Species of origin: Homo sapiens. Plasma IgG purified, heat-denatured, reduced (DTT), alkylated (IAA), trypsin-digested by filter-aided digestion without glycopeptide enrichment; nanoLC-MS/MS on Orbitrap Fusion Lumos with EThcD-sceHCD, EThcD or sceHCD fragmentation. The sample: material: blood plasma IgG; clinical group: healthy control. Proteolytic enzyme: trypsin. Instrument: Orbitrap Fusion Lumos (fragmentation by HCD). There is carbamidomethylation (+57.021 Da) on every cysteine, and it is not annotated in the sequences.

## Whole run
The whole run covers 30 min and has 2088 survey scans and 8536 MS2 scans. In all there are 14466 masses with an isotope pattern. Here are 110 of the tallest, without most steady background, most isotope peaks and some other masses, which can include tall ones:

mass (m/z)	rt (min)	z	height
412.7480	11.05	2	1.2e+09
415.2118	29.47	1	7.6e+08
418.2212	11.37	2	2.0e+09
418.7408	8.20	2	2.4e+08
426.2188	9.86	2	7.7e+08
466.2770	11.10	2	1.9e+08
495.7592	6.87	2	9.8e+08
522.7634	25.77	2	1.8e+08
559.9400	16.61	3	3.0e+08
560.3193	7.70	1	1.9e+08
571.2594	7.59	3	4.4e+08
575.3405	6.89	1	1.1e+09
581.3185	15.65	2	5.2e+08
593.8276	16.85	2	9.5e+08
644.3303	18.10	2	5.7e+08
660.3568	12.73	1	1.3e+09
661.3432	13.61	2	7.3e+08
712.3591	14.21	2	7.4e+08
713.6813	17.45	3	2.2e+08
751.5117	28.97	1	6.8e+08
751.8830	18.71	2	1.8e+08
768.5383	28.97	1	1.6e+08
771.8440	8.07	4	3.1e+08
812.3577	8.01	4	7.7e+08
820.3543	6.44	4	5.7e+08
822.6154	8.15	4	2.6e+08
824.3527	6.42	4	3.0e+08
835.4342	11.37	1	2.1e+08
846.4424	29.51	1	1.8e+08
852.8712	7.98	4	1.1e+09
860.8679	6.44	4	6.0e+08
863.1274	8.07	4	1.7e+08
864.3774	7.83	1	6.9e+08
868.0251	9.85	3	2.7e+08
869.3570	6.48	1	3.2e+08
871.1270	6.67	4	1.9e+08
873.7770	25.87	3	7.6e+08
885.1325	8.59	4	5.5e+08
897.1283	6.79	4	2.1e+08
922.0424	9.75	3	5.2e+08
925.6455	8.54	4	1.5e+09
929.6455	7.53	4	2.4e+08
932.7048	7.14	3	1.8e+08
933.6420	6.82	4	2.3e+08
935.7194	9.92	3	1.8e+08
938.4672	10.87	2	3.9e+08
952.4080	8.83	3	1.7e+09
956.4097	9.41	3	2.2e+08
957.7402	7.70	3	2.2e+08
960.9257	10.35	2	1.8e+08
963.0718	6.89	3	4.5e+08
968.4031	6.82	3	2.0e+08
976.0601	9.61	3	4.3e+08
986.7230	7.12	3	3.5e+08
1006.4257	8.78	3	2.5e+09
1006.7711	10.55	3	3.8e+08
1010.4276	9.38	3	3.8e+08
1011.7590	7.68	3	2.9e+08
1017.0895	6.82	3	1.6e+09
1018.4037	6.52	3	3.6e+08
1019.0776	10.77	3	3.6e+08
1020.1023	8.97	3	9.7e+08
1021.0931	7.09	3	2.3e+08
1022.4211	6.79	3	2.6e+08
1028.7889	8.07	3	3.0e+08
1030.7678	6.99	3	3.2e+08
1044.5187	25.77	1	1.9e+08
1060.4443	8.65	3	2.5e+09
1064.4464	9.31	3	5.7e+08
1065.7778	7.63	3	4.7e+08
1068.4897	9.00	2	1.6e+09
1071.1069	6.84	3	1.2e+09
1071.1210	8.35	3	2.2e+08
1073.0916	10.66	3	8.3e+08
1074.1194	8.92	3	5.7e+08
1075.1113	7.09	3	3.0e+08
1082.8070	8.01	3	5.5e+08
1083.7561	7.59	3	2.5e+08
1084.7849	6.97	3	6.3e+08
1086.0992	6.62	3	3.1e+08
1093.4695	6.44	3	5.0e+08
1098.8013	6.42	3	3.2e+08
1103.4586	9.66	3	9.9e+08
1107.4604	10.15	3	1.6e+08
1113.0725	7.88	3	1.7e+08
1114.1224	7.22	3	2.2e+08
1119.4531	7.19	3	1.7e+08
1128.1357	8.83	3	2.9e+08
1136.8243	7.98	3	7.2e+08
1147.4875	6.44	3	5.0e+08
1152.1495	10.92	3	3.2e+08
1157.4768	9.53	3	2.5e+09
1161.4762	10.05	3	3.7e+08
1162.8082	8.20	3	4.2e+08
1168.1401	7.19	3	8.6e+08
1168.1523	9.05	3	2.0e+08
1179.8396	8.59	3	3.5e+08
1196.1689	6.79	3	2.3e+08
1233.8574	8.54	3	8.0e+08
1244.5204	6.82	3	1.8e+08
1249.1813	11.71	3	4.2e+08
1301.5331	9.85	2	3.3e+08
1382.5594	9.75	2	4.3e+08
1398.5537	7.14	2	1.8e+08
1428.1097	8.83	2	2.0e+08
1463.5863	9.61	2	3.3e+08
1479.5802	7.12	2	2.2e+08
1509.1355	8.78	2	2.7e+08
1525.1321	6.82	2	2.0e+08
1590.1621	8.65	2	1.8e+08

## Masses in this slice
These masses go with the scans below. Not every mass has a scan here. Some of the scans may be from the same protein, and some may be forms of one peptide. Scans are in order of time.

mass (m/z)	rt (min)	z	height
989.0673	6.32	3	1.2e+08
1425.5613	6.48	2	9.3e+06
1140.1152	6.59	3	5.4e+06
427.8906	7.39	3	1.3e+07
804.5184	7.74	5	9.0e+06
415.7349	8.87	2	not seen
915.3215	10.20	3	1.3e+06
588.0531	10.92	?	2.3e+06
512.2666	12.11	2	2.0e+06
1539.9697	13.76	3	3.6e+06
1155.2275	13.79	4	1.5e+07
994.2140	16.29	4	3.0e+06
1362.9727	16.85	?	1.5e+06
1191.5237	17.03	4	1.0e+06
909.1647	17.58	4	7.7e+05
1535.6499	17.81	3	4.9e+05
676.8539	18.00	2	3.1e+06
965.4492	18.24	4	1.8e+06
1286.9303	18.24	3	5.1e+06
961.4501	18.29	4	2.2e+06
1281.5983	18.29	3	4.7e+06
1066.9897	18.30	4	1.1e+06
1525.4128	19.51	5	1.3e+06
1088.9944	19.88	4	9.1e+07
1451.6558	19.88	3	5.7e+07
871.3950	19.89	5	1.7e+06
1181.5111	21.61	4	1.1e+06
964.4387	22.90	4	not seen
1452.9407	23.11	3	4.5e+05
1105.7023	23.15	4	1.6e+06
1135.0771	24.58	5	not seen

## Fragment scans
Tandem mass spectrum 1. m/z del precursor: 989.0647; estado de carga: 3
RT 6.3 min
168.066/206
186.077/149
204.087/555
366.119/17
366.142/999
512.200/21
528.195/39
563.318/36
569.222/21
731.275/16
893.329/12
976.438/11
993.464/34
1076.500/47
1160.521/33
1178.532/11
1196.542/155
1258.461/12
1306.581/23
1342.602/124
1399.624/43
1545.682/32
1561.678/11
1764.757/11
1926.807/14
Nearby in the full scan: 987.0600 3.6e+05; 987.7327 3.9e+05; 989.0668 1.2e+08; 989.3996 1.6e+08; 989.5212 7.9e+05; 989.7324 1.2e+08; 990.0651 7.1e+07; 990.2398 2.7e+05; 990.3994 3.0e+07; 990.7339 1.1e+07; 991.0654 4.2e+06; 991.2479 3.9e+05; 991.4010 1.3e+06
Labelled peaks: no assignments
Candidate peptides: none found

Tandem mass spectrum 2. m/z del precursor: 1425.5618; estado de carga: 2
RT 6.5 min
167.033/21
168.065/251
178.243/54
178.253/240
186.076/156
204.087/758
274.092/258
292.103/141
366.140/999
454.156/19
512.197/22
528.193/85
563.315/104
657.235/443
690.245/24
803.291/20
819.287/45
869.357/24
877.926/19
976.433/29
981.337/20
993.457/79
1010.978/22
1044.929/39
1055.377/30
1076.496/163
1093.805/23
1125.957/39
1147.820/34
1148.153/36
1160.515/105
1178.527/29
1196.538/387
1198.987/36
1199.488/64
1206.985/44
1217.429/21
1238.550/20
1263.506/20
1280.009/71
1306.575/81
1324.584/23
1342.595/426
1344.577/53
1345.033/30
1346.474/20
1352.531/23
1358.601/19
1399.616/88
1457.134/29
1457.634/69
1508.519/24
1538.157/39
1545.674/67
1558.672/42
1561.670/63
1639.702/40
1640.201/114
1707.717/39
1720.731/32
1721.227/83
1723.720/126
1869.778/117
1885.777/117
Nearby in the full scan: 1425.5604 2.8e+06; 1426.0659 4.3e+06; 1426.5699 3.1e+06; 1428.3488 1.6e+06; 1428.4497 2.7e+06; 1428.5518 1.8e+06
Labelled peaks: no assignments
Candidate peptides: not identified

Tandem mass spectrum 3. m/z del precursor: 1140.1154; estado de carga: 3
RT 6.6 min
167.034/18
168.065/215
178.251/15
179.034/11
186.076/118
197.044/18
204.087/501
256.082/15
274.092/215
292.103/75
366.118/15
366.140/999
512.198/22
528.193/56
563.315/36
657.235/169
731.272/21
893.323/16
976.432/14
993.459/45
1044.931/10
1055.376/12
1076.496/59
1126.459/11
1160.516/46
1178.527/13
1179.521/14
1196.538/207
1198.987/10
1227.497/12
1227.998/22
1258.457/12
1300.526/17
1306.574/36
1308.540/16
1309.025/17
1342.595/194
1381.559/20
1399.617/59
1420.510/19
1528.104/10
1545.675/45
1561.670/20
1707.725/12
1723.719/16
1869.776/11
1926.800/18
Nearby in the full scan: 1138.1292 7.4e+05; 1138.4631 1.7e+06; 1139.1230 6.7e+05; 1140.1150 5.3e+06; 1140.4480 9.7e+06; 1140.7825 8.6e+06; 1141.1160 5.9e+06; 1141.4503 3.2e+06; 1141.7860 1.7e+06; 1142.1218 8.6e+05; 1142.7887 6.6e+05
Labelled peaks: no assignments
Candidate peptides: no reliable match

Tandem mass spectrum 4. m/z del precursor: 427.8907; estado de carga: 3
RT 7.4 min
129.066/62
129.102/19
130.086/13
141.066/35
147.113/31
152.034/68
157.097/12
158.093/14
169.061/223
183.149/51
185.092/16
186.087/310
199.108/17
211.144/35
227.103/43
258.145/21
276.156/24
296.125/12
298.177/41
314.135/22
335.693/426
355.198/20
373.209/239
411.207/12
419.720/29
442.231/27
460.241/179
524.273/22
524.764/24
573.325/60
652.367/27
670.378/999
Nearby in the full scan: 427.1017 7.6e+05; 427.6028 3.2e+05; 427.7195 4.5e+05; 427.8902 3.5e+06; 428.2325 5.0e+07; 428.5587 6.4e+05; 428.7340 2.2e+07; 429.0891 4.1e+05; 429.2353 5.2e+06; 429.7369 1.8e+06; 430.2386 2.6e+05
Labelled peaks:
m/z 129.102: y1-H2O
m/z 130.086: y1-NH3
m/z 147.113: y1
m/z 524.764: b9++
Candidate peptides:
1. GRFTISRDN(deam)SK (very low)
From: Immunoglobulin heavy variable 3-23 (IGHV3-23, P01764) (or a close relative), if the peptide is right

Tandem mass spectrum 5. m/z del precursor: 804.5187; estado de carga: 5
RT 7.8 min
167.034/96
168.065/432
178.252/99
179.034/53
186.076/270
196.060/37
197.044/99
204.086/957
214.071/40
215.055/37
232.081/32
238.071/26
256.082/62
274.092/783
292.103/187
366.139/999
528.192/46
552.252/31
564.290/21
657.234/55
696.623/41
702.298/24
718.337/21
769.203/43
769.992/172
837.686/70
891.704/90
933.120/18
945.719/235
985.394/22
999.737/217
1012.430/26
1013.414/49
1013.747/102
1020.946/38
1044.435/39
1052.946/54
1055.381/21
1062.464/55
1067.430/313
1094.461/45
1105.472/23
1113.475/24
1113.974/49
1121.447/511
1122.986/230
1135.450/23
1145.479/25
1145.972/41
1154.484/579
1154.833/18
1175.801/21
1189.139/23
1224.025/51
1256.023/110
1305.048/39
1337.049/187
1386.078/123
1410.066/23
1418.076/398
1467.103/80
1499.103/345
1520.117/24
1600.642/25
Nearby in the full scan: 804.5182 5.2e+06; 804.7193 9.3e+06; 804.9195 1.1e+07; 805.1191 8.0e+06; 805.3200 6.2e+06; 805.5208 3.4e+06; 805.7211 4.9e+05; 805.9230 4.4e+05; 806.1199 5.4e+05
Labelled peaks: no assignments
Candidate peptides: none found

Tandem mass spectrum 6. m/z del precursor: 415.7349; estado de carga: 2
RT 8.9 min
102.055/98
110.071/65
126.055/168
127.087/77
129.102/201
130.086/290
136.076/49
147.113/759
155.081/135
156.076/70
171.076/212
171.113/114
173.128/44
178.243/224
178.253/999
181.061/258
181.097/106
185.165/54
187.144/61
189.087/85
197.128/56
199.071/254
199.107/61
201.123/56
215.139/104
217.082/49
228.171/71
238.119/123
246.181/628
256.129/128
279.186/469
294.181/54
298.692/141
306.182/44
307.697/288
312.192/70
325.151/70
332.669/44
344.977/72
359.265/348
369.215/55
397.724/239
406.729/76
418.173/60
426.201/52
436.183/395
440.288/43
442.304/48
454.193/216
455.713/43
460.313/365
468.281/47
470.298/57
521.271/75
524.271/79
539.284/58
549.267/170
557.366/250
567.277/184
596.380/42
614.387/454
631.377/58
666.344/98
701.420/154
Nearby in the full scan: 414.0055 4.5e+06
Labelled peaks:
m/z 102.055: a1
m/z 127.087: GP-CO internal
m/z 129.102: y1-H2O
m/z 130.086: y1-NH3
m/z 147.113: y1
m/z 155.081: GP internal
m/z 171.113: PT-CO internal
m/z 181.097: PT-H2O internal
m/z 187.144: TL-CO internal
m/z 189.087: a2
m/z 197.128: TL-H2O internal
m/z 199.071: b2-H2O
m/z 199.107: PT internal
m/z 215.139: TL internal
m/z 217.082: b2
m/z 228.171: y2-H2O
m/z 238.119: GPT-H2O internal
m/z 246.181: y2
m/z 256.129: GPT internal
m/z 279.186: y5++
m/z 294.181: PTL-H2O internal
m/z 298.692: y6-H2O++
m/z 307.697: y6++
m/z 312.192: PTL internal
m/z 359.265: y3
m/z 369.215: GPTL internal
m/z 406.729: precursor-H2O++
m/z 442.304: y4-H2O
m/z 454.193: b5-H2O
m/z 460.313: y4
m/z 557.366: y5
m/z 567.277: b6-H2O
m/z 596.380: y6-H2O
m/z 614.387: y6
m/z 666.344: b7-H2O
m/z 701.420: y7
Candidate peptides:
1. ESGPTLVK (very high)
From: Immunoglobulin heavy variable 2-5 (IGHV2-5, P01817)

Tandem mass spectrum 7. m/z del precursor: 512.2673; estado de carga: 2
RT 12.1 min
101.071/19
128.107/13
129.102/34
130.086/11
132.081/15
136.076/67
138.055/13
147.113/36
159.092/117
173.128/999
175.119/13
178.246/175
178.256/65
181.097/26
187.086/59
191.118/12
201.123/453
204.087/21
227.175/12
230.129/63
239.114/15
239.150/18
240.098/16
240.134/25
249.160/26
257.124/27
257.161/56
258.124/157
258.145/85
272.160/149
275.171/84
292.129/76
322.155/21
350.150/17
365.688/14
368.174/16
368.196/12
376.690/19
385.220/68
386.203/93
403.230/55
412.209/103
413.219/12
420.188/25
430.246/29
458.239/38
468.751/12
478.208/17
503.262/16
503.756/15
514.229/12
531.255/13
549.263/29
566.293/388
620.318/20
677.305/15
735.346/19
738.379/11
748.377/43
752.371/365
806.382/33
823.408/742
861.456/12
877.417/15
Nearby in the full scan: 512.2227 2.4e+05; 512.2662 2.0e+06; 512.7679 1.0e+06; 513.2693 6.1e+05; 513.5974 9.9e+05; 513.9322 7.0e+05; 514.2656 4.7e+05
Labelled peaks:
m/z 101.071: imm(Q)
m/z 129.102: y1-H2O
m/z 130.086: y1-NH3
m/z 147.113: y1
m/z 240.134: b2-H2O
m/z 257.161: y2-H2O
m/z 258.145: b2
m/z 275.171: y2
m/z 385.220: y3-H2O
m/z 386.203: y3-NH3
m/z 403.230: y3
m/z 877.417: y7-NH3
Candidate peptides:
1. KEKM(ox)SQQK at M+1 (low)
From: Calcium-independent phospholipase A2-gamma (PNPLA8, Q9NP80), if the peptide is right

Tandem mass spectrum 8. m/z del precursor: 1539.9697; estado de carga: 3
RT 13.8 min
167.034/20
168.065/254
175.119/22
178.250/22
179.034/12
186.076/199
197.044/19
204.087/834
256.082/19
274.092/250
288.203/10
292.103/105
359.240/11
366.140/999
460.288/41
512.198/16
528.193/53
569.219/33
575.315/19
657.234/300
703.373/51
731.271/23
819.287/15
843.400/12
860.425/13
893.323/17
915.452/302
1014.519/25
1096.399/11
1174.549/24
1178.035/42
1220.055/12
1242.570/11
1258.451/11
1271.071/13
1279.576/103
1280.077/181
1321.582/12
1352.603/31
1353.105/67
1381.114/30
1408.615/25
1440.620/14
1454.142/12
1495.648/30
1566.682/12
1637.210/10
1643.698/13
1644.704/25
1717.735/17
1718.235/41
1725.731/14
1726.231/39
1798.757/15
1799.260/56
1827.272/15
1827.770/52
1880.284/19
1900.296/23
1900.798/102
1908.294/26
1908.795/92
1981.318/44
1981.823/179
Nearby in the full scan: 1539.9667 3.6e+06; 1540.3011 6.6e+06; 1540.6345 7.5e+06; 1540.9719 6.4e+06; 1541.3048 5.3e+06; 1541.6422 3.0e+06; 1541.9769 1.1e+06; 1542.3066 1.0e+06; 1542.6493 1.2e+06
Labelled peaks:
m/z 168.065: ox HexNAc-2H2O
m/z 175.119: y1
m/z 186.076: ox HexNAc-H2O
m/z 204.087: ox HexNAc
m/z 274.092: ox NeuAc-H2O
m/z 288.203: y2
m/z 292.103: ox NeuAc
m/z 359.240: y3
m/z 366.140: ox HexHexNAc
m/z 460.288: y4
m/z 512.198: ox HexHexNAcFuc
m/z 528.193: ox Hex2HexNAc
m/z 575.315: y5
m/z 657.234: ox HexHexNAcNeuAc
m/z 703.373: y6
m/z 843.400: b8-NH3
m/z 860.425: b8
m/z 915.452: y8
m/z 1014.519: y9
m/z 1174.549: y10
m/z 1178.035: Y0++
m/z 1279.576: Y1++
m/z 1280.077: Y1++ isotope
m/z 1321.582: y11
m/z 1352.603: Y1+Fuc++
m/z 1353.105: Y1+Fuc++ isotope
m/z 1381.114: Y2++
m/z 1408.615: y12
m/z 1440.620: b13
m/z 1454.142: Y2+Fuc++
m/z 1495.648: y13
m/z 1566.682: y14
Candidate peptides:
1. GLTFQQN(HexNAc5Hex5Fuc1NeuAc1)ASSM(ox)CVPDQDTAIR (high)
From: Immunoglobulin heavy constant mu (IGHM, P01871) (or a close relative)

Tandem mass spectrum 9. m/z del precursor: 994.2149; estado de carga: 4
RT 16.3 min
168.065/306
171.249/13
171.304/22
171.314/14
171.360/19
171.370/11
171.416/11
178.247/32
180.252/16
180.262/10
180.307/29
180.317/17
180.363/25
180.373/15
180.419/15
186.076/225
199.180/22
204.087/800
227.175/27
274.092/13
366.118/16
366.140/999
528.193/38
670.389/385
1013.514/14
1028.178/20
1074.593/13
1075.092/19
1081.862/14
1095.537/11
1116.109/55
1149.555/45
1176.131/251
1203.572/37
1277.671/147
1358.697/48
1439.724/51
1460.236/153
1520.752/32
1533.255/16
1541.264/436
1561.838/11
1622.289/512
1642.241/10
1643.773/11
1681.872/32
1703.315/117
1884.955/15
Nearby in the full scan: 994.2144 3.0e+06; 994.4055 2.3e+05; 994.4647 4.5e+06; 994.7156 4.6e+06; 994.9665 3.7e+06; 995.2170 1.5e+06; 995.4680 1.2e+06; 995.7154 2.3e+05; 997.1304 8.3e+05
Labelled peaks: no assignments
Candidate peptides: not identified

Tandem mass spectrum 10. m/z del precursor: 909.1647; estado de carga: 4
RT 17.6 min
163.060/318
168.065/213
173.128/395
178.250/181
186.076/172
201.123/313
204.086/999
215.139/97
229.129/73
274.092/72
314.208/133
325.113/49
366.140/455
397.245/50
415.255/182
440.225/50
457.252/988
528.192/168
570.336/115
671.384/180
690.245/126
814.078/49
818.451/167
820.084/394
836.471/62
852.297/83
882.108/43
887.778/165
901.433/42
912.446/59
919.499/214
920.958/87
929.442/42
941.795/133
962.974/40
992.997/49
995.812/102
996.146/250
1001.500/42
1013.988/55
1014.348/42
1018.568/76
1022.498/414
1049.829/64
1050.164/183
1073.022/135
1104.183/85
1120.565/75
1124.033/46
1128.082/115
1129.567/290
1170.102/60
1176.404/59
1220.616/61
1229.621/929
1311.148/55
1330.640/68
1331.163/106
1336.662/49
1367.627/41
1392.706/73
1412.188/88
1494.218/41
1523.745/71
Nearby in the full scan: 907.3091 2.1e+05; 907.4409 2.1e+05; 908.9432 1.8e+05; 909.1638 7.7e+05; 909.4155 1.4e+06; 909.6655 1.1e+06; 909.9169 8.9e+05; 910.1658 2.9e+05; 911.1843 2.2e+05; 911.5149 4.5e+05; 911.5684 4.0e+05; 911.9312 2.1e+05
Labelled peaks:
m/z 168.065: ox HexNAc-2H2O
m/z 173.128: a2
m/z 186.076: ox HexNAc-H2O
m/z 201.123: b2
m/z 204.086: ox HexNAc
m/z 215.139: LT internal
m/z 229.129: y4++
m/z 314.208: b3
m/z 366.140: ox HexHexNAc
m/z 397.245: b4-H2O
m/z 415.255: b4
m/z 440.225: y4-NH3
m/z 457.252: y4
m/z 528.192: ox Hex2HexNAc
m/z 570.336: y5
m/z 671.384: y6
m/z 818.451: y7
m/z 820.084: Y1+++
m/z 887.778: Y2+++
m/z 912.446: y17-NH3++
m/z 919.499: y8
m/z 920.958: y17++
m/z 941.795: Y3+++
m/z 962.974: y18-NH3++
m/z 995.812: Y4+++
m/z 996.146: Y4+++ isotope
m/z 1018.568: y9
m/z 1049.829: Y5+++
m/z 1050.164: Y5+++ isotope
m/z 1128.082: Y0++
m/z 1229.621: Y1++
m/z 1331.163: Y2++
m/z 1336.662: b13
m/z 1412.188: Y3++
Candidate peptides:
1. TVLTPATNHMGN(HexNAc2Hex6)VTFTIPANR (high)
From: Complement C3 (C3, P01024)

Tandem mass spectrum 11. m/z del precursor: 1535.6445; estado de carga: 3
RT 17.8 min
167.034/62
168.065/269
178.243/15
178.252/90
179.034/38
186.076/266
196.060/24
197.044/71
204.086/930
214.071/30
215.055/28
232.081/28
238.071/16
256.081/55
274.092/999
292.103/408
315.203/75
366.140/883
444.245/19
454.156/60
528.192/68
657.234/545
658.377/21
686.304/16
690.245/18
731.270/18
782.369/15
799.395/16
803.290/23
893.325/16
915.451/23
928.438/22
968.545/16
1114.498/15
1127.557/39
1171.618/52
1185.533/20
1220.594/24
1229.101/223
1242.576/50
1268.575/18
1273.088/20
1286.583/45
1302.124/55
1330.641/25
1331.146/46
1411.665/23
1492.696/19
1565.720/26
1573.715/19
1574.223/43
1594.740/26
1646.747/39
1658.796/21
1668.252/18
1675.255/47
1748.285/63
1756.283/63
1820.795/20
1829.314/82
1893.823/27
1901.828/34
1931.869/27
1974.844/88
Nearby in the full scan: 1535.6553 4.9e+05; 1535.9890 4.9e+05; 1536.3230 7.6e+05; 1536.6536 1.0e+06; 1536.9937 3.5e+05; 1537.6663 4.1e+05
Labelled peaks:
m/z 168.065: ox HexNAc-2H2O
m/z 186.076: ox HexNAc-H2O
m/z 204.086: ox HexNAc
m/z 274.092: ox NeuAc-H2O
m/z 292.103: ox NeuAc
m/z 315.203: y3
m/z 366.140: ox HexHexNAc
m/z 444.245: y4
m/z 528.192: ox Hex2HexNAc
m/z 657.234: ox HexHexNAcNeuAc
m/z 658.377: y6
m/z 686.304: b7
m/z 782.369: b8-NH3
m/z 799.395: b8
m/z 928.438: b9
m/z 968.545: y9
m/z 1114.498: b11
m/z 1127.557: Y0++
m/z 1185.533: b12
m/z 1229.101: Y1++
m/z 1268.575: b13-H2O
m/z 1286.583: b13
m/z 1302.124: Y1+Fuc++
m/z 1330.641: Y2++
m/z 1331.146: Y2++ isotope
m/z 1411.665: Y3++
m/z 1492.696: Y4++
m/z 1573.715: Y5++
m/z 1574.223: Y5++ isotope
Candidate peptides:
1. ADGTVNQIEGEATPVN(HexNAc4Hex5Fuc1NeuAc2)LTEPAK (high)
From: Apolipoprotein D (APOD, P05090)

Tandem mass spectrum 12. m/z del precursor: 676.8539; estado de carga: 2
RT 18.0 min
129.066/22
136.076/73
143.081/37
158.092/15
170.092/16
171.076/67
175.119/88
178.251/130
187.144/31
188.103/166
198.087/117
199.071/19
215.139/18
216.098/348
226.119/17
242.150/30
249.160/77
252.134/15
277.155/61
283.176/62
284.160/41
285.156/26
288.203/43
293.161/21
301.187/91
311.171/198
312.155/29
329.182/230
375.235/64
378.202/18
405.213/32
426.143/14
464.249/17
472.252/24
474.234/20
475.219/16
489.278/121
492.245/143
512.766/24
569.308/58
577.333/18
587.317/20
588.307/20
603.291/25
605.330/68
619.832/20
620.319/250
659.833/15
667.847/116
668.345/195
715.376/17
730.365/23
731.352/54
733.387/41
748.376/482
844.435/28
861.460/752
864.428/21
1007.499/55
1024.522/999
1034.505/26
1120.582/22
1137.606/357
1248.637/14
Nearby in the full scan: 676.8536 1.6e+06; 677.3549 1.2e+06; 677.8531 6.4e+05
Labelled peaks:
m/z 136.076: imm(Y)
m/z 158.092: y1-NH3
m/z 175.119: y1
m/z 187.144: TL-CO internal
m/z 188.103: a2
m/z 198.087: b2-H2O
m/z 199.071: b2-NH3
m/z 215.139: TL internal
m/z 216.098: b2
m/z 242.150: LQ internal
m/z 249.160: LY-CO internal
m/z 277.155: LY internal
m/z 288.203: y2
m/z 301.187: a3
m/z 311.171: b3-H2O
m/z 312.155: b3-NH3
m/z 329.182: b3
m/z 375.235: y3
m/z 378.202: TLY internal
m/z 405.213: YLQ internal
m/z 464.249: a4
m/z 472.252: y4-NH3
m/z 474.234: b4-H2O
m/z 475.219: b4-NH3
m/z 489.278: y4
m/z 492.245: b4
m/z 512.766: y8++
m/z 569.308: y9++
m/z 577.333: a5
m/z 587.317: b5-H2O
m/z 588.307: b5-NH3
m/z 603.291: y5-NH3
m/z 605.330: b5
m/z 619.832: y10++
m/z 620.319: y5
m/z 667.847: precursor-H2O++
m/z 668.345: precursor-NH3++
m/z 715.376: b6-H2O
m/z 730.365: y6-H2O
m/z 731.352: y6-NH3
m/z 733.387: b6
m/z 748.376: y6
m/z 844.435: y7-NH3
m/z 861.460: y7
m/z 864.428: b7
m/z 1007.499: y8-NH3
m/z 1024.522: y8
m/z 1120.582: y9-NH3
m/z 1137.606: y9
Candidate peptides:
1. NTLYLQMNSLR (very high)
From: Immunoglobulin heavy variable 3-23 (IGHV3-23, P01764) (or a close relative)

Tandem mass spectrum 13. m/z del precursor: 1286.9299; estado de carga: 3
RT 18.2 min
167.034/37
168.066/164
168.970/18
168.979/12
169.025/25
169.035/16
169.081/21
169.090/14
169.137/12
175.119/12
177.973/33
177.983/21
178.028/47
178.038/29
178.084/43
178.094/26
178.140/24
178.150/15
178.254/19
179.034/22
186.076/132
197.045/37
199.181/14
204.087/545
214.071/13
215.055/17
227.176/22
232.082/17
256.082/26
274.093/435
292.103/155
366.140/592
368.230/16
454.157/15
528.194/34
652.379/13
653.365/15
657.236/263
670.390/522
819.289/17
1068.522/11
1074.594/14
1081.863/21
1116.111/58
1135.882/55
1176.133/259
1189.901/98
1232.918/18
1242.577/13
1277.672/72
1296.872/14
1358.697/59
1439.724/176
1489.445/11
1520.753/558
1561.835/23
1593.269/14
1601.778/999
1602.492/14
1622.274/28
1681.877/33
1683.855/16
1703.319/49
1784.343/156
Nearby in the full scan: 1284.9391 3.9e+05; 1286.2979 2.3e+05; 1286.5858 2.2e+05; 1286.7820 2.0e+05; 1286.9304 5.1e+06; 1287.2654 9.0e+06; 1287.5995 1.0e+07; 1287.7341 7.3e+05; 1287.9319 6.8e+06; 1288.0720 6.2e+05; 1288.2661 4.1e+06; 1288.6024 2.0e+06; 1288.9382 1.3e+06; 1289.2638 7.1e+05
Labelled peaks: no assignments
Candidate peptides: unknown

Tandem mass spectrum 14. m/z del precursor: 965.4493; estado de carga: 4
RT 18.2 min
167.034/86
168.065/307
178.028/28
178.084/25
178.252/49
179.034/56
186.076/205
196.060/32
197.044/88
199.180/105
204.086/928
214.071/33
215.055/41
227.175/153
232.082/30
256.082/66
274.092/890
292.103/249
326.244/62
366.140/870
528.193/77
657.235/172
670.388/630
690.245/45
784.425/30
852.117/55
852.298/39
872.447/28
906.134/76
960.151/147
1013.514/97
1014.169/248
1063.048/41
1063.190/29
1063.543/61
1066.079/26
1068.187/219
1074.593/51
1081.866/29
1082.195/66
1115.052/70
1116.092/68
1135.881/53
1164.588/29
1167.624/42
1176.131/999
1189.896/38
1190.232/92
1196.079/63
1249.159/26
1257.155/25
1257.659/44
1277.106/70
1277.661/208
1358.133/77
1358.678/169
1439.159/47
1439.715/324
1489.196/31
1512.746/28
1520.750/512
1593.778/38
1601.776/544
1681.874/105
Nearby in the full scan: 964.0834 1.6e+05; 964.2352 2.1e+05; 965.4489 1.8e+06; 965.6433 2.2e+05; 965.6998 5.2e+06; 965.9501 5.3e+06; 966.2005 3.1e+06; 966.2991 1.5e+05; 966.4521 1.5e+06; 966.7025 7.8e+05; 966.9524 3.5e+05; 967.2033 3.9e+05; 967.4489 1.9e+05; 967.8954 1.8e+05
Labelled peaks:
m/z 168.065: ox HexNAc-2H2O
m/z 186.076: ox HexNAc-H2O
m/z 199.180: a2
m/z 204.086: ox HexNAc
m/z 227.175: b2
m/z 274.092: ox NeuAc-H2O
m/z 292.103: ox NeuAc
m/z 326.244: b3
m/z 366.140: ox HexHexNAc
m/z 528.193: ox Hex2HexNAc
m/z 657.235: ox HexHexNAcNeuAc
m/z 670.388: y6
m/z 784.425: Y1+++
m/z 852.117: Y2+++
m/z 872.447: y8
m/z 906.134: Y3+++
m/z 960.151: Y4+++
m/z 1014.169: Y5+++
m/z 1074.593: Y0++
m/z 1176.131: Y1++
m/z 1277.661: Y2++
m/z 1358.678: Y3++
m/z 1439.715: Y4++
m/z 1520.750: Y5++
Candidate peptides:
1. IIVPLNNRENISDPTSPLR plus an N-glycan near 1711 Da; its composition is open (high)
From: Immunoglobulin J chain (JCHAIN, P01591)

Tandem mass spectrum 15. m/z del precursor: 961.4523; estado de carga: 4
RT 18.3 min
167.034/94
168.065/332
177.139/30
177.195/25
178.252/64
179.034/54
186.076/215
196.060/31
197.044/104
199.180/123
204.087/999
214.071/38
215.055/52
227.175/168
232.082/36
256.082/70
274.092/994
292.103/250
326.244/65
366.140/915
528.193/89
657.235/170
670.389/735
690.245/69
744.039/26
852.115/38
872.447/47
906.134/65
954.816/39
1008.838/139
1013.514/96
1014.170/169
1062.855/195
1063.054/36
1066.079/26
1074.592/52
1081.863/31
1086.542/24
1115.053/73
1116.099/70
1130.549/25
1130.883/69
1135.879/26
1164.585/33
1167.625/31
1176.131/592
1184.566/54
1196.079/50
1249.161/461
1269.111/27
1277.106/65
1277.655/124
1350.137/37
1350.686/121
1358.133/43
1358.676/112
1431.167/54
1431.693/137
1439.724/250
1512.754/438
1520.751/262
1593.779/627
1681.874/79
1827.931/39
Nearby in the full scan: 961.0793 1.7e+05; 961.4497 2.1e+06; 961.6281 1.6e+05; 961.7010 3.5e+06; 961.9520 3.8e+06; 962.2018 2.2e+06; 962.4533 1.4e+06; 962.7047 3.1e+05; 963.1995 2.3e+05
Labelled peaks:
m/z 168.065: ox HexNAc-2H2O
m/z 186.076: ox HexNAc-H2O
m/z 199.180: a2
m/z 204.087: ox HexNAc
m/z 227.175: b2
m/z 274.092: ox NeuAc-H2O
m/z 292.103: ox NeuAc
m/z 326.244: b3
m/z 366.140: ox HexHexNAc
m/z 528.193: ox Hex2HexNAc
m/z 657.235: ox HexHexNAcNeuAc
m/z 670.389: y6
m/z 852.115: Y2+++
m/z 872.447: y8
m/z 906.134: Y3+++
m/z 1014.170: Y5+++
m/z 1074.592: Y0++
m/z 1176.131: Y1++
m/z 1249.161: Y1+Fuc++
m/z 1277.655: Y2++
m/z 1350.686: Y2+Fuc++
m/z 1358.676: Y3++
m/z 1439.724: Y4++
m/z 1520.751: Y5++
Candidate peptides:
1. IIVPLNNREN(HexNAc3Hex4Fuc1NeuAc1)ISDPTSPLR (high)
From: Immunoglobulin J chain (JCHAIN, P01591)

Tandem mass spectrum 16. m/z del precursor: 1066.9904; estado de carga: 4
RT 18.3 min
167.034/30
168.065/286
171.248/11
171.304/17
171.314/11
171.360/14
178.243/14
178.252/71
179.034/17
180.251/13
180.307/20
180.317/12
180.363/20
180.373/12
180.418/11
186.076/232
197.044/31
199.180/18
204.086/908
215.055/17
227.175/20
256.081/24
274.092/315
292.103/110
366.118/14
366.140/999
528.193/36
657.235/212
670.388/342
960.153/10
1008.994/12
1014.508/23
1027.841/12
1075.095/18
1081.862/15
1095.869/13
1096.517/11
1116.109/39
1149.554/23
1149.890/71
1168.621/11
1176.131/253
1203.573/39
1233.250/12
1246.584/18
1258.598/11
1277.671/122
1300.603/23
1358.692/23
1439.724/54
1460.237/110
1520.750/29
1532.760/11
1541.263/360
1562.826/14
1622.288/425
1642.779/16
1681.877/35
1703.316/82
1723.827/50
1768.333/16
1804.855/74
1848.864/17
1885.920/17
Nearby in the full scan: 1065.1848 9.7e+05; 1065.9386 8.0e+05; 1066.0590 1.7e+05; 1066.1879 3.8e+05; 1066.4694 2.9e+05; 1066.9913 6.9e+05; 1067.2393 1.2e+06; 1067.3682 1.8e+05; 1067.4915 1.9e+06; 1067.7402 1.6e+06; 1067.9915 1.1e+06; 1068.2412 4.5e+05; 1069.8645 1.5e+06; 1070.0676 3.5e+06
Labelled peaks: no assignments
Candidate peptides: no reliable match

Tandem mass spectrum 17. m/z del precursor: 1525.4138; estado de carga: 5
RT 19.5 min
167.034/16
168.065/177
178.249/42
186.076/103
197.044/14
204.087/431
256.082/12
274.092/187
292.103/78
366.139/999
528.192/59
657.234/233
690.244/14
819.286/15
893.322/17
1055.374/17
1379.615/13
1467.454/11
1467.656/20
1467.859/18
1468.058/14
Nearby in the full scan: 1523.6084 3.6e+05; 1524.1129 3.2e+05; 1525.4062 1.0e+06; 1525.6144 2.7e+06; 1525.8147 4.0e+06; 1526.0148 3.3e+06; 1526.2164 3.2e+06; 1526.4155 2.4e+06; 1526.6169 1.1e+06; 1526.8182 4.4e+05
Labelled peaks: no assignments
Candidate peptides: no reliable match

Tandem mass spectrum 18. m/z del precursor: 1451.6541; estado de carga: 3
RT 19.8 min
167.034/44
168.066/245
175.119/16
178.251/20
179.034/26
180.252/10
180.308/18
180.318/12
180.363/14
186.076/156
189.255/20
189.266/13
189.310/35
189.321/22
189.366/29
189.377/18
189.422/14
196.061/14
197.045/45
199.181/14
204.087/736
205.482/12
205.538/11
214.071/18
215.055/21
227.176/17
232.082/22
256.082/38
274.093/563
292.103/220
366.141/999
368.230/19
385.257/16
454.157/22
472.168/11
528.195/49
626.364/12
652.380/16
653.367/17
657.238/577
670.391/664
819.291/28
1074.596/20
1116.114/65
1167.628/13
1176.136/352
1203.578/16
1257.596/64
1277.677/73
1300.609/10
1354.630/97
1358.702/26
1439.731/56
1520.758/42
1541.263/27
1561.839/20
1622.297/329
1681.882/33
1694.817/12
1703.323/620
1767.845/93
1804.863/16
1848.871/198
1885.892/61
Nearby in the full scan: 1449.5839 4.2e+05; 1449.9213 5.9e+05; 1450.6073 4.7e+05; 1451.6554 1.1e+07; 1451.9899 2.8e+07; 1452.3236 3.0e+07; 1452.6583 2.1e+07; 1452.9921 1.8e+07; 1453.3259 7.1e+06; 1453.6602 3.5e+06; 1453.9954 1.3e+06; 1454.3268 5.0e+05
Labelled peaks:
m/z 168.066: ox HexNAc-2H2O
m/z 175.119: y1
m/z 186.076: ox HexNAc-H2O
m/z 199.181: a2
m/z 204.087: ox HexNAc
m/z 227.176: b2
m/z 274.093: ox NeuAc-H2O
m/z 292.103: ox NeuAc
m/z 366.141: ox HexHexNAc
m/z 368.230: y3-NH3
m/z 385.257: y3
m/z 528.195: ox Hex2HexNAc
m/z 652.380: y6-H2O
m/z 653.367: y6-NH3
m/z 657.238: ox HexHexNAcNeuAc
m/z 670.391: y6
m/z 1074.596: Y0++
m/z 1176.136: Y1++
m/z 1277.677: Y2++
m/z 1358.702: Y3++
m/z 1439.731: Y4++
m/z 1520.758: Y5++
Candidate peptides:
1. IIVPLNNREN(HexNAc4Hex5NeuAc2)ISDPTSPLR (high)
From: Immunoglobulin J chain (JCHAIN, P01591)

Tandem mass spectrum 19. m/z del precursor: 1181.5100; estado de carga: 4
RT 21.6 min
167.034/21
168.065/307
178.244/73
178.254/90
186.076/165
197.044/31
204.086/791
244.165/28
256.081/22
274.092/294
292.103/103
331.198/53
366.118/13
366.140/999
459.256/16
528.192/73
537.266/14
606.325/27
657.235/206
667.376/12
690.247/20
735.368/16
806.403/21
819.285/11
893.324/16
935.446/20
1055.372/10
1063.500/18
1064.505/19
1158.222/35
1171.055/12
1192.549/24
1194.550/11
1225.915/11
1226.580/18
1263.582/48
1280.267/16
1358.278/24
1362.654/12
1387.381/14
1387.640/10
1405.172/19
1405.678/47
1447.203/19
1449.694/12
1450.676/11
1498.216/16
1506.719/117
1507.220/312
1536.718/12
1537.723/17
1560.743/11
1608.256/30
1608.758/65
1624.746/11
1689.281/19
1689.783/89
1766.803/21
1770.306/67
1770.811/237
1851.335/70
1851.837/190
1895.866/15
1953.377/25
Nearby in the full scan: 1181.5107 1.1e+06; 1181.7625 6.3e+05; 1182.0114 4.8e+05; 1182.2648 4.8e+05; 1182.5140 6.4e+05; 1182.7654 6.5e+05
Labelled peaks:
m/z 168.065: ox HexNAc-2H2O
m/z 186.076: ox HexNAc-H2O
m/z 204.086: ox HexNAc
m/z 244.165: y2
m/z 274.092: ox NeuAc-H2O
m/z 292.103: ox NeuAc
m/z 331.198: y3
m/z 366.140: ox HexHexNAc
m/z 459.256: y4
m/z 528.192: ox Hex2HexNAc
m/z 537.266: b5-NH3
m/z 606.325: y5
m/z 657.235: ox HexHexNAcNeuAc
m/z 667.376: b6
m/z 735.368: y6
m/z 806.403: y7
m/z 935.446: y8
m/z 1063.500: y9
m/z 1064.505: y9 isotope
m/z 1192.549: y10
m/z 1263.582: y11
m/z 1362.654: y12
m/z 1405.172: Y0++
m/z 1405.678: Y0++ isotope
m/z 1449.694: y13
m/z 1506.719: Y1++
m/z 1507.220: Y1++ isotope
m/z 1536.718: y14
m/z 1537.723: y14 isotope
m/z 1608.256: Y2++
m/z 1608.758: Y2++ isotope
m/z 1689.281: Y3++
m/z 1766.803: y16
m/z 1770.306: Y4++
m/z 1770.811: Y4++ isotope
m/z 1851.335: Y5++
m/z 1851.837: Y5++ isotope
Candidate peptides:
1. LPTQN(HexNAc4Hex5NeuAc1)ITFQTESSVAEQEAEFQSPK (high)
From: Inter-alpha-trypsin inhibitor heavy chain H4 (ITIH4, Q14624)

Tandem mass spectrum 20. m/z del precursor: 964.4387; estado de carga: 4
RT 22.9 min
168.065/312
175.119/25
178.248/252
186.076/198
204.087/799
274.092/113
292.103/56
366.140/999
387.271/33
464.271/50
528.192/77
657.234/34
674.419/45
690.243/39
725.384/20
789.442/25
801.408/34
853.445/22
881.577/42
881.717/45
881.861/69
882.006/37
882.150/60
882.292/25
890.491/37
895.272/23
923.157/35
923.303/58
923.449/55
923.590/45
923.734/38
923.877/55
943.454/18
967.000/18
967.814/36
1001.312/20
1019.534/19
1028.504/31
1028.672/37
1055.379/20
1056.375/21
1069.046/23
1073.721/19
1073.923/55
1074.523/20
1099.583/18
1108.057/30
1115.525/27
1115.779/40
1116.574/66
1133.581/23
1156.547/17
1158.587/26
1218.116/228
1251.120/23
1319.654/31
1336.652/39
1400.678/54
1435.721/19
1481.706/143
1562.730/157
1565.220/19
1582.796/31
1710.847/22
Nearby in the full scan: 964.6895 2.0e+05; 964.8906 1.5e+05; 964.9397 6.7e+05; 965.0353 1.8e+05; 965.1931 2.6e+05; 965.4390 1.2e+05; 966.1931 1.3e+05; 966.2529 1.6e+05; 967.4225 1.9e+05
Labelled peaks:
m/z 168.065: ox HexNAc-2H2O
m/z 175.119: y1
m/z 186.076: ox HexNAc-H2O
m/z 204.087: ox HexNAc
m/z 366.140: ox HexHexNAc
m/z 387.271: y3
m/z 528.192: ox Hex2HexNAc
m/z 674.419: y6
m/z 725.384: b7
m/z 789.442: y7
m/z 853.445: b8
m/z 890.491: y8
m/z 967.000: y17++
m/z 1019.534: y9
m/z 1099.583: b10
m/z 1133.581: y10
m/z 1218.116: Y1++
m/z 1319.654: Y2++
m/z 1400.678: Y3++
m/z 1481.706: Y4++
m/z 1562.730: Y5++
Candidate peptides:
1. LDAPTNLQFVNETDSTVLVR plus an N-glycan near 1623 Da; its composition is open (high)
From: Fibronectin (FN1, P02751)

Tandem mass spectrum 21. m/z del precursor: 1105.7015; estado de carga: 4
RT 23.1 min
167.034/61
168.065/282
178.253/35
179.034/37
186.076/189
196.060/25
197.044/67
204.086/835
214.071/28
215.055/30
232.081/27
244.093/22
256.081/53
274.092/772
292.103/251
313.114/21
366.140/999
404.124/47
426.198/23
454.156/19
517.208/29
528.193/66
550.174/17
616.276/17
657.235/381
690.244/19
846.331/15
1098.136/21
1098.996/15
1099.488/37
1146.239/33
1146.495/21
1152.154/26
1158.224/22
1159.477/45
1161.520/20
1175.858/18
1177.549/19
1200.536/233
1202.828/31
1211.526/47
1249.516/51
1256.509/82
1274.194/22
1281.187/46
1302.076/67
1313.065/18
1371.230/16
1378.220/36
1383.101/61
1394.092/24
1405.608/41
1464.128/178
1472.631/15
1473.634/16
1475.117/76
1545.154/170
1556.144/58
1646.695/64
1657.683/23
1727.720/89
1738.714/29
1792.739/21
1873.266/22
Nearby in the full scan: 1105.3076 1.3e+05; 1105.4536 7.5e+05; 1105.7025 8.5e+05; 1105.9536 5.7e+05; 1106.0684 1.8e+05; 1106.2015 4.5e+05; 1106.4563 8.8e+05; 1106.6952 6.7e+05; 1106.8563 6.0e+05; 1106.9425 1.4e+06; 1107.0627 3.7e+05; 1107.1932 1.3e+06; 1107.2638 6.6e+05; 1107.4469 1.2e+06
Labelled peaks:
m/z 168.065: ox HexNAc-2H2O
m/z 186.076: ox HexNAc-H2O
m/z 204.086: ox HexNAc
m/z 244.093: b2
m/z 366.140: ox HexHexNAc
m/z 404.124: b3
m/z 517.208: b4
m/z 528.193: ox Hex2HexNAc
m/z 616.276: b5
m/z 846.331: b7
m/z 1098.996: Y0++
m/z 1099.488: Y0++ isotope
m/z 1200.536: Y1++
m/z 1302.076: Y2++
m/z 1383.101: Y3++
m/z 1464.128: Y4++
m/z 1545.154: Y5++
Candidate peptides:
1. DQCIVDDITYNVNDTFHK plus an N-glycan near 2223 Da; its composition is open (high)
From: Fibronectin (FN1, P02751)

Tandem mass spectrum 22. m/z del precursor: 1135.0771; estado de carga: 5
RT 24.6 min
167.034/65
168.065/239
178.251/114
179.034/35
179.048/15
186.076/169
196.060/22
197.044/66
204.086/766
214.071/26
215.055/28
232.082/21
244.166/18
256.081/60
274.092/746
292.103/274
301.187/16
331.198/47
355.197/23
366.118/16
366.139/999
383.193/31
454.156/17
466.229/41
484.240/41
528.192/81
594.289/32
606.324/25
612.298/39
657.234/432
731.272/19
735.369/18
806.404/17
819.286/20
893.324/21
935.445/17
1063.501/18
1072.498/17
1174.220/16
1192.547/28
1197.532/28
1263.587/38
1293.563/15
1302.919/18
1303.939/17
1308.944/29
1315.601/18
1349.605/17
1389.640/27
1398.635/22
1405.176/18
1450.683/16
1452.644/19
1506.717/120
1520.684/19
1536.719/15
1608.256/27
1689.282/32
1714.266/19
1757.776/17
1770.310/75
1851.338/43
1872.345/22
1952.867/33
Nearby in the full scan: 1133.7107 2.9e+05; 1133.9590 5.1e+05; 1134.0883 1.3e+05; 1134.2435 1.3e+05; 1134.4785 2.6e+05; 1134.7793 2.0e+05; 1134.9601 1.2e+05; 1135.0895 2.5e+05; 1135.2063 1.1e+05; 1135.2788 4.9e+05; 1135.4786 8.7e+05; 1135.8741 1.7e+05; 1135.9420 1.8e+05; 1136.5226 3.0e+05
Labelled peaks:
m/z 168.065: ox HexNAc-2H2O
m/z 186.076: ox HexNAc-H2O
m/z 204.086: ox HexNAc
m/z 244.166: y2
m/z 274.092: ox NeuAc-H2O
m/z 292.103: ox NeuAc
m/z 331.198: y3
m/z 366.139: ox HexHexNAc
m/z 528.192: ox Hex2HexNAc
m/z 606.324: y5
m/z 657.234: ox HexHexNAcNeuAc
m/z 735.369: y6
m/z 806.404: y7
m/z 935.445: y8
m/z 1063.501: y9
m/z 1192.547: y10
m/z 1263.587: y11
m/z 1405.176: Y0++
m/z 1506.717: Y1++
m/z 1536.719: y14
m/z 1608.256: Y2++
m/z 1689.282: Y3++
m/z 1770.310: Y4++
m/z 1851.338: Y5++
Candidate peptides:
1. LPTQN(HexNAc5Hex6NeuAc3)ITFQTESSVAEQEAEFQSPK at M+1 (high)
From: Inter-alpha-trypsin inhibitor heavy chain H4 (ITIH4, Q14624)

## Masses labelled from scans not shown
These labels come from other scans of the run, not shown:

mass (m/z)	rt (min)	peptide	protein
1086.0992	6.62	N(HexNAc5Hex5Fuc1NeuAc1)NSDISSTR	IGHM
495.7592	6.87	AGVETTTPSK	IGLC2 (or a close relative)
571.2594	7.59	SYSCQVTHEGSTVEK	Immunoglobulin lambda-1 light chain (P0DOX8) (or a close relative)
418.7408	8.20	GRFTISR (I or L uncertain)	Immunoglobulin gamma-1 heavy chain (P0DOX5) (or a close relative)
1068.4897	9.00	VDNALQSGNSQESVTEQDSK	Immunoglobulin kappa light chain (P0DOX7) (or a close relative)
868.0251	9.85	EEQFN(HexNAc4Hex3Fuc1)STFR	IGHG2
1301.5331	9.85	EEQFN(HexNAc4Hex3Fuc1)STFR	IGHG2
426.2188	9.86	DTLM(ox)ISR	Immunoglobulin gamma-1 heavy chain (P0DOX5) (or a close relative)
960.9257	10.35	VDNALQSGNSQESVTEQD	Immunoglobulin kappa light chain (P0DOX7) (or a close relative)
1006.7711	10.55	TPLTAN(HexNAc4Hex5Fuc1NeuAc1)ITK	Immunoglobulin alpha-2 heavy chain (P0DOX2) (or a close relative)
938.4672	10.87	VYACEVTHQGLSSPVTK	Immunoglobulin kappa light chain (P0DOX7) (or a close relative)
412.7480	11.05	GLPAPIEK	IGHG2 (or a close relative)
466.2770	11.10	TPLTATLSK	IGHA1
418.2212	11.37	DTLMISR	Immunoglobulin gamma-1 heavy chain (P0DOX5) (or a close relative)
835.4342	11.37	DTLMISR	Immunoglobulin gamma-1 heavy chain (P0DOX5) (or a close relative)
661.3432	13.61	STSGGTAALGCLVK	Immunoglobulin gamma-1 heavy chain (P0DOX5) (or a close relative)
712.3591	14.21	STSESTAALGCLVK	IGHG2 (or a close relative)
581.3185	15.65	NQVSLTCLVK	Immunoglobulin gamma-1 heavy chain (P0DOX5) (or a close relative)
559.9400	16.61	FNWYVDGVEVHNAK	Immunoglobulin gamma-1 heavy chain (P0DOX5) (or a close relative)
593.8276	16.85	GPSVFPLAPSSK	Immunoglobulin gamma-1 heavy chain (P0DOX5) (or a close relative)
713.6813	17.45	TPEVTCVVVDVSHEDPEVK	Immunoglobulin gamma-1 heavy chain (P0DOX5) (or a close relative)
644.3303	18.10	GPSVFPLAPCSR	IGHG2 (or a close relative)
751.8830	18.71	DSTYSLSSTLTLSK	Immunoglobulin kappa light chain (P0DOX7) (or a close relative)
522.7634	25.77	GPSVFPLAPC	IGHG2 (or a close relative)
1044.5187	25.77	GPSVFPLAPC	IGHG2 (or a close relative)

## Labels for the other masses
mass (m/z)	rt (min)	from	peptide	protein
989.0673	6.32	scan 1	unknown	-
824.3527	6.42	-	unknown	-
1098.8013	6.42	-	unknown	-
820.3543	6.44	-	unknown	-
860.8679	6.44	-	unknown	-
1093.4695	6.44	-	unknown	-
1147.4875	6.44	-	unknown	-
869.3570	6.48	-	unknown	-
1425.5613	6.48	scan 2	unknown	-
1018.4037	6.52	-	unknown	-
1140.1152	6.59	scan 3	unknown	-
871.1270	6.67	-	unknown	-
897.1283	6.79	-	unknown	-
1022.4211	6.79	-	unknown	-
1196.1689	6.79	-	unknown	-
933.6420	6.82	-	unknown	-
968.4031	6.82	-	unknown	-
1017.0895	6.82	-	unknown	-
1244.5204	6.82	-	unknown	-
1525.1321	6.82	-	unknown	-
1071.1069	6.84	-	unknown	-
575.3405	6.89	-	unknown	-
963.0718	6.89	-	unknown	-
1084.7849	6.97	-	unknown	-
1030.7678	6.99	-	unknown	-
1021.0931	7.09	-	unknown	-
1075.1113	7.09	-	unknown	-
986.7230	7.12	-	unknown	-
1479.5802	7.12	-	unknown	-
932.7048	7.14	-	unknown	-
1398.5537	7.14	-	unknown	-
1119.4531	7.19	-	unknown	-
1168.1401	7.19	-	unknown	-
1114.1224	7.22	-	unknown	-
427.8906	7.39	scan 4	GRFTISRDN(deam)SK (only a guess)	IGHV3-23 (or a close relative), if the peptide is right
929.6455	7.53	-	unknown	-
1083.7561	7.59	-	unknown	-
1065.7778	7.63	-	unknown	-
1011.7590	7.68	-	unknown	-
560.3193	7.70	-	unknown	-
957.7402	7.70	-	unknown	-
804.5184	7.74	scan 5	unknown	-
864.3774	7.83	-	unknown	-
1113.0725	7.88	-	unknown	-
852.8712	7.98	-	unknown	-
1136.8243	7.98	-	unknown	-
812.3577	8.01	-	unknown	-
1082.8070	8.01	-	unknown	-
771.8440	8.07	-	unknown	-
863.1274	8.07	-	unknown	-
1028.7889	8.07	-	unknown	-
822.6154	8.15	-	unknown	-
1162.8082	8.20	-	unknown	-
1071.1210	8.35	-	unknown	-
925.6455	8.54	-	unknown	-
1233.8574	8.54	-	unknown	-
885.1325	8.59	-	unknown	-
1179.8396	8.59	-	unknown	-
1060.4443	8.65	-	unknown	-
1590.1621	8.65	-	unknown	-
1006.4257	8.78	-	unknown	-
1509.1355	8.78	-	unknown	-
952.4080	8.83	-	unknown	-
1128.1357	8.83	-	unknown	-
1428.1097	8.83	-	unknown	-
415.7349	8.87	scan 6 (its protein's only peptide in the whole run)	ESGPTLVK	IGHV2-5 (rests on one peptide)
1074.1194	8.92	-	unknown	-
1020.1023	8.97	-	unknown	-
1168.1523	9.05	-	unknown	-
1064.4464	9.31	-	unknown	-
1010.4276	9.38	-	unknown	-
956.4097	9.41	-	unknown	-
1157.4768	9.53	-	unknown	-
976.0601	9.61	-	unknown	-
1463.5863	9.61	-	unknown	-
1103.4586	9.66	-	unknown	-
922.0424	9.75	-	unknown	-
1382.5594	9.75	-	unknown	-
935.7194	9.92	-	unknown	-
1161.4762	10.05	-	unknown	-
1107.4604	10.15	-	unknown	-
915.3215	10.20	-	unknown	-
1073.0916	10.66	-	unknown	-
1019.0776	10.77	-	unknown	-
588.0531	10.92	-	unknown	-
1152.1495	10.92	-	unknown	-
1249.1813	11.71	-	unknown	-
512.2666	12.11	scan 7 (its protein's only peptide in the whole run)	KEKM(ox)SQQK at M+1 (only a guess)	PNPLA8, if the peptide is right (rests on one peptide)
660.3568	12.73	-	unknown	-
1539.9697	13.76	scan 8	GLTFQQN(HexNAc5Hex5Fuc1NeuAc1)ASSM(ox)CVPDQDTAIR	IGHM (or a close relative)
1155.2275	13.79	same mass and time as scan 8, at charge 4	GLTFQQN(HexNAc5Hex5Fuc1NeuAc1)ASSM(ox)CVPDQDTAIR	IGHM (or a close relative)
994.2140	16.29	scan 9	unknown	-
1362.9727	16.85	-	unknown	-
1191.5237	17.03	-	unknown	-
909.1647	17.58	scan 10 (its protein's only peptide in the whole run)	TVLTPATNHMGN(HexNAc2Hex6)VTFTIPANR	C3 (rests on one peptide)
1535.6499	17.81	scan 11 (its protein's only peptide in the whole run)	ADGTVNQIEGEATPVN(HexNAc4Hex5Fuc1NeuAc2)LTEPAK	APOD (rests on one peptide)
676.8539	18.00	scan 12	NTLYLQMNSLR	IGHV3-23 (or a close relative)
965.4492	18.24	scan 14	IIVPLNNRENISDPTSPLR with an N-glycan of about 1711 Da, composition not settled	JCHAIN
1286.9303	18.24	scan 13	unknown	-
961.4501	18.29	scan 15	IIVPLNNREN(HexNAc3Hex4Fuc1NeuAc1)ISDPTSPLR	JCHAIN
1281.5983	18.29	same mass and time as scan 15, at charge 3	IIVPLNNREN(HexNAc3Hex4Fuc1NeuAc1)ISDPTSPLR	JCHAIN
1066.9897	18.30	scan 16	unknown	-
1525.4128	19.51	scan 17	unknown	-
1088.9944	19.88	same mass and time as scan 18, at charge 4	IIVPLNNREN(HexNAc4Hex5NeuAc2)ISDPTSPLR	JCHAIN
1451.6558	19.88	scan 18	IIVPLNNREN(HexNAc4Hex5NeuAc2)ISDPTSPLR	JCHAIN
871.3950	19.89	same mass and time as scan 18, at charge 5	IIVPLNNREN(HexNAc4Hex5NeuAc2)ISDPTSPLR	JCHAIN
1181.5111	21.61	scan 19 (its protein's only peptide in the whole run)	LPTQN(HexNAc4Hex5NeuAc1)ITFQTESSVAEQEAEFQSPK	ITIH4 (rests on one peptide)
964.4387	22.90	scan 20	LDAPTNLQFVNETDSTVLVR plus an N-glycan near 1623 Da; its composition is open	FN1
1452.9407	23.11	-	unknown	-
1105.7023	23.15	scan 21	DQCIVDDITYNVNDTFHK with an N-glycan of about 2223 Da, composition not settled	FN1
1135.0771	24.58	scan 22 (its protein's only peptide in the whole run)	LPTQN(HexNAc5Hex6NeuAc3)ITFQTESSVAEQEAEFQSPK at M+1	ITIH4 (rests on one peptide)
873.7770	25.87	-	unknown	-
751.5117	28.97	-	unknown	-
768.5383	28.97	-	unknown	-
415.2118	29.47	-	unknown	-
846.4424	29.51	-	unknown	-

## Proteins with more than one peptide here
- Scans 20 and 21: 2 peptides of Fibronectin (FN1, P02751). These scans cover residues 516-533 and 997-1016 of its 2477 residues.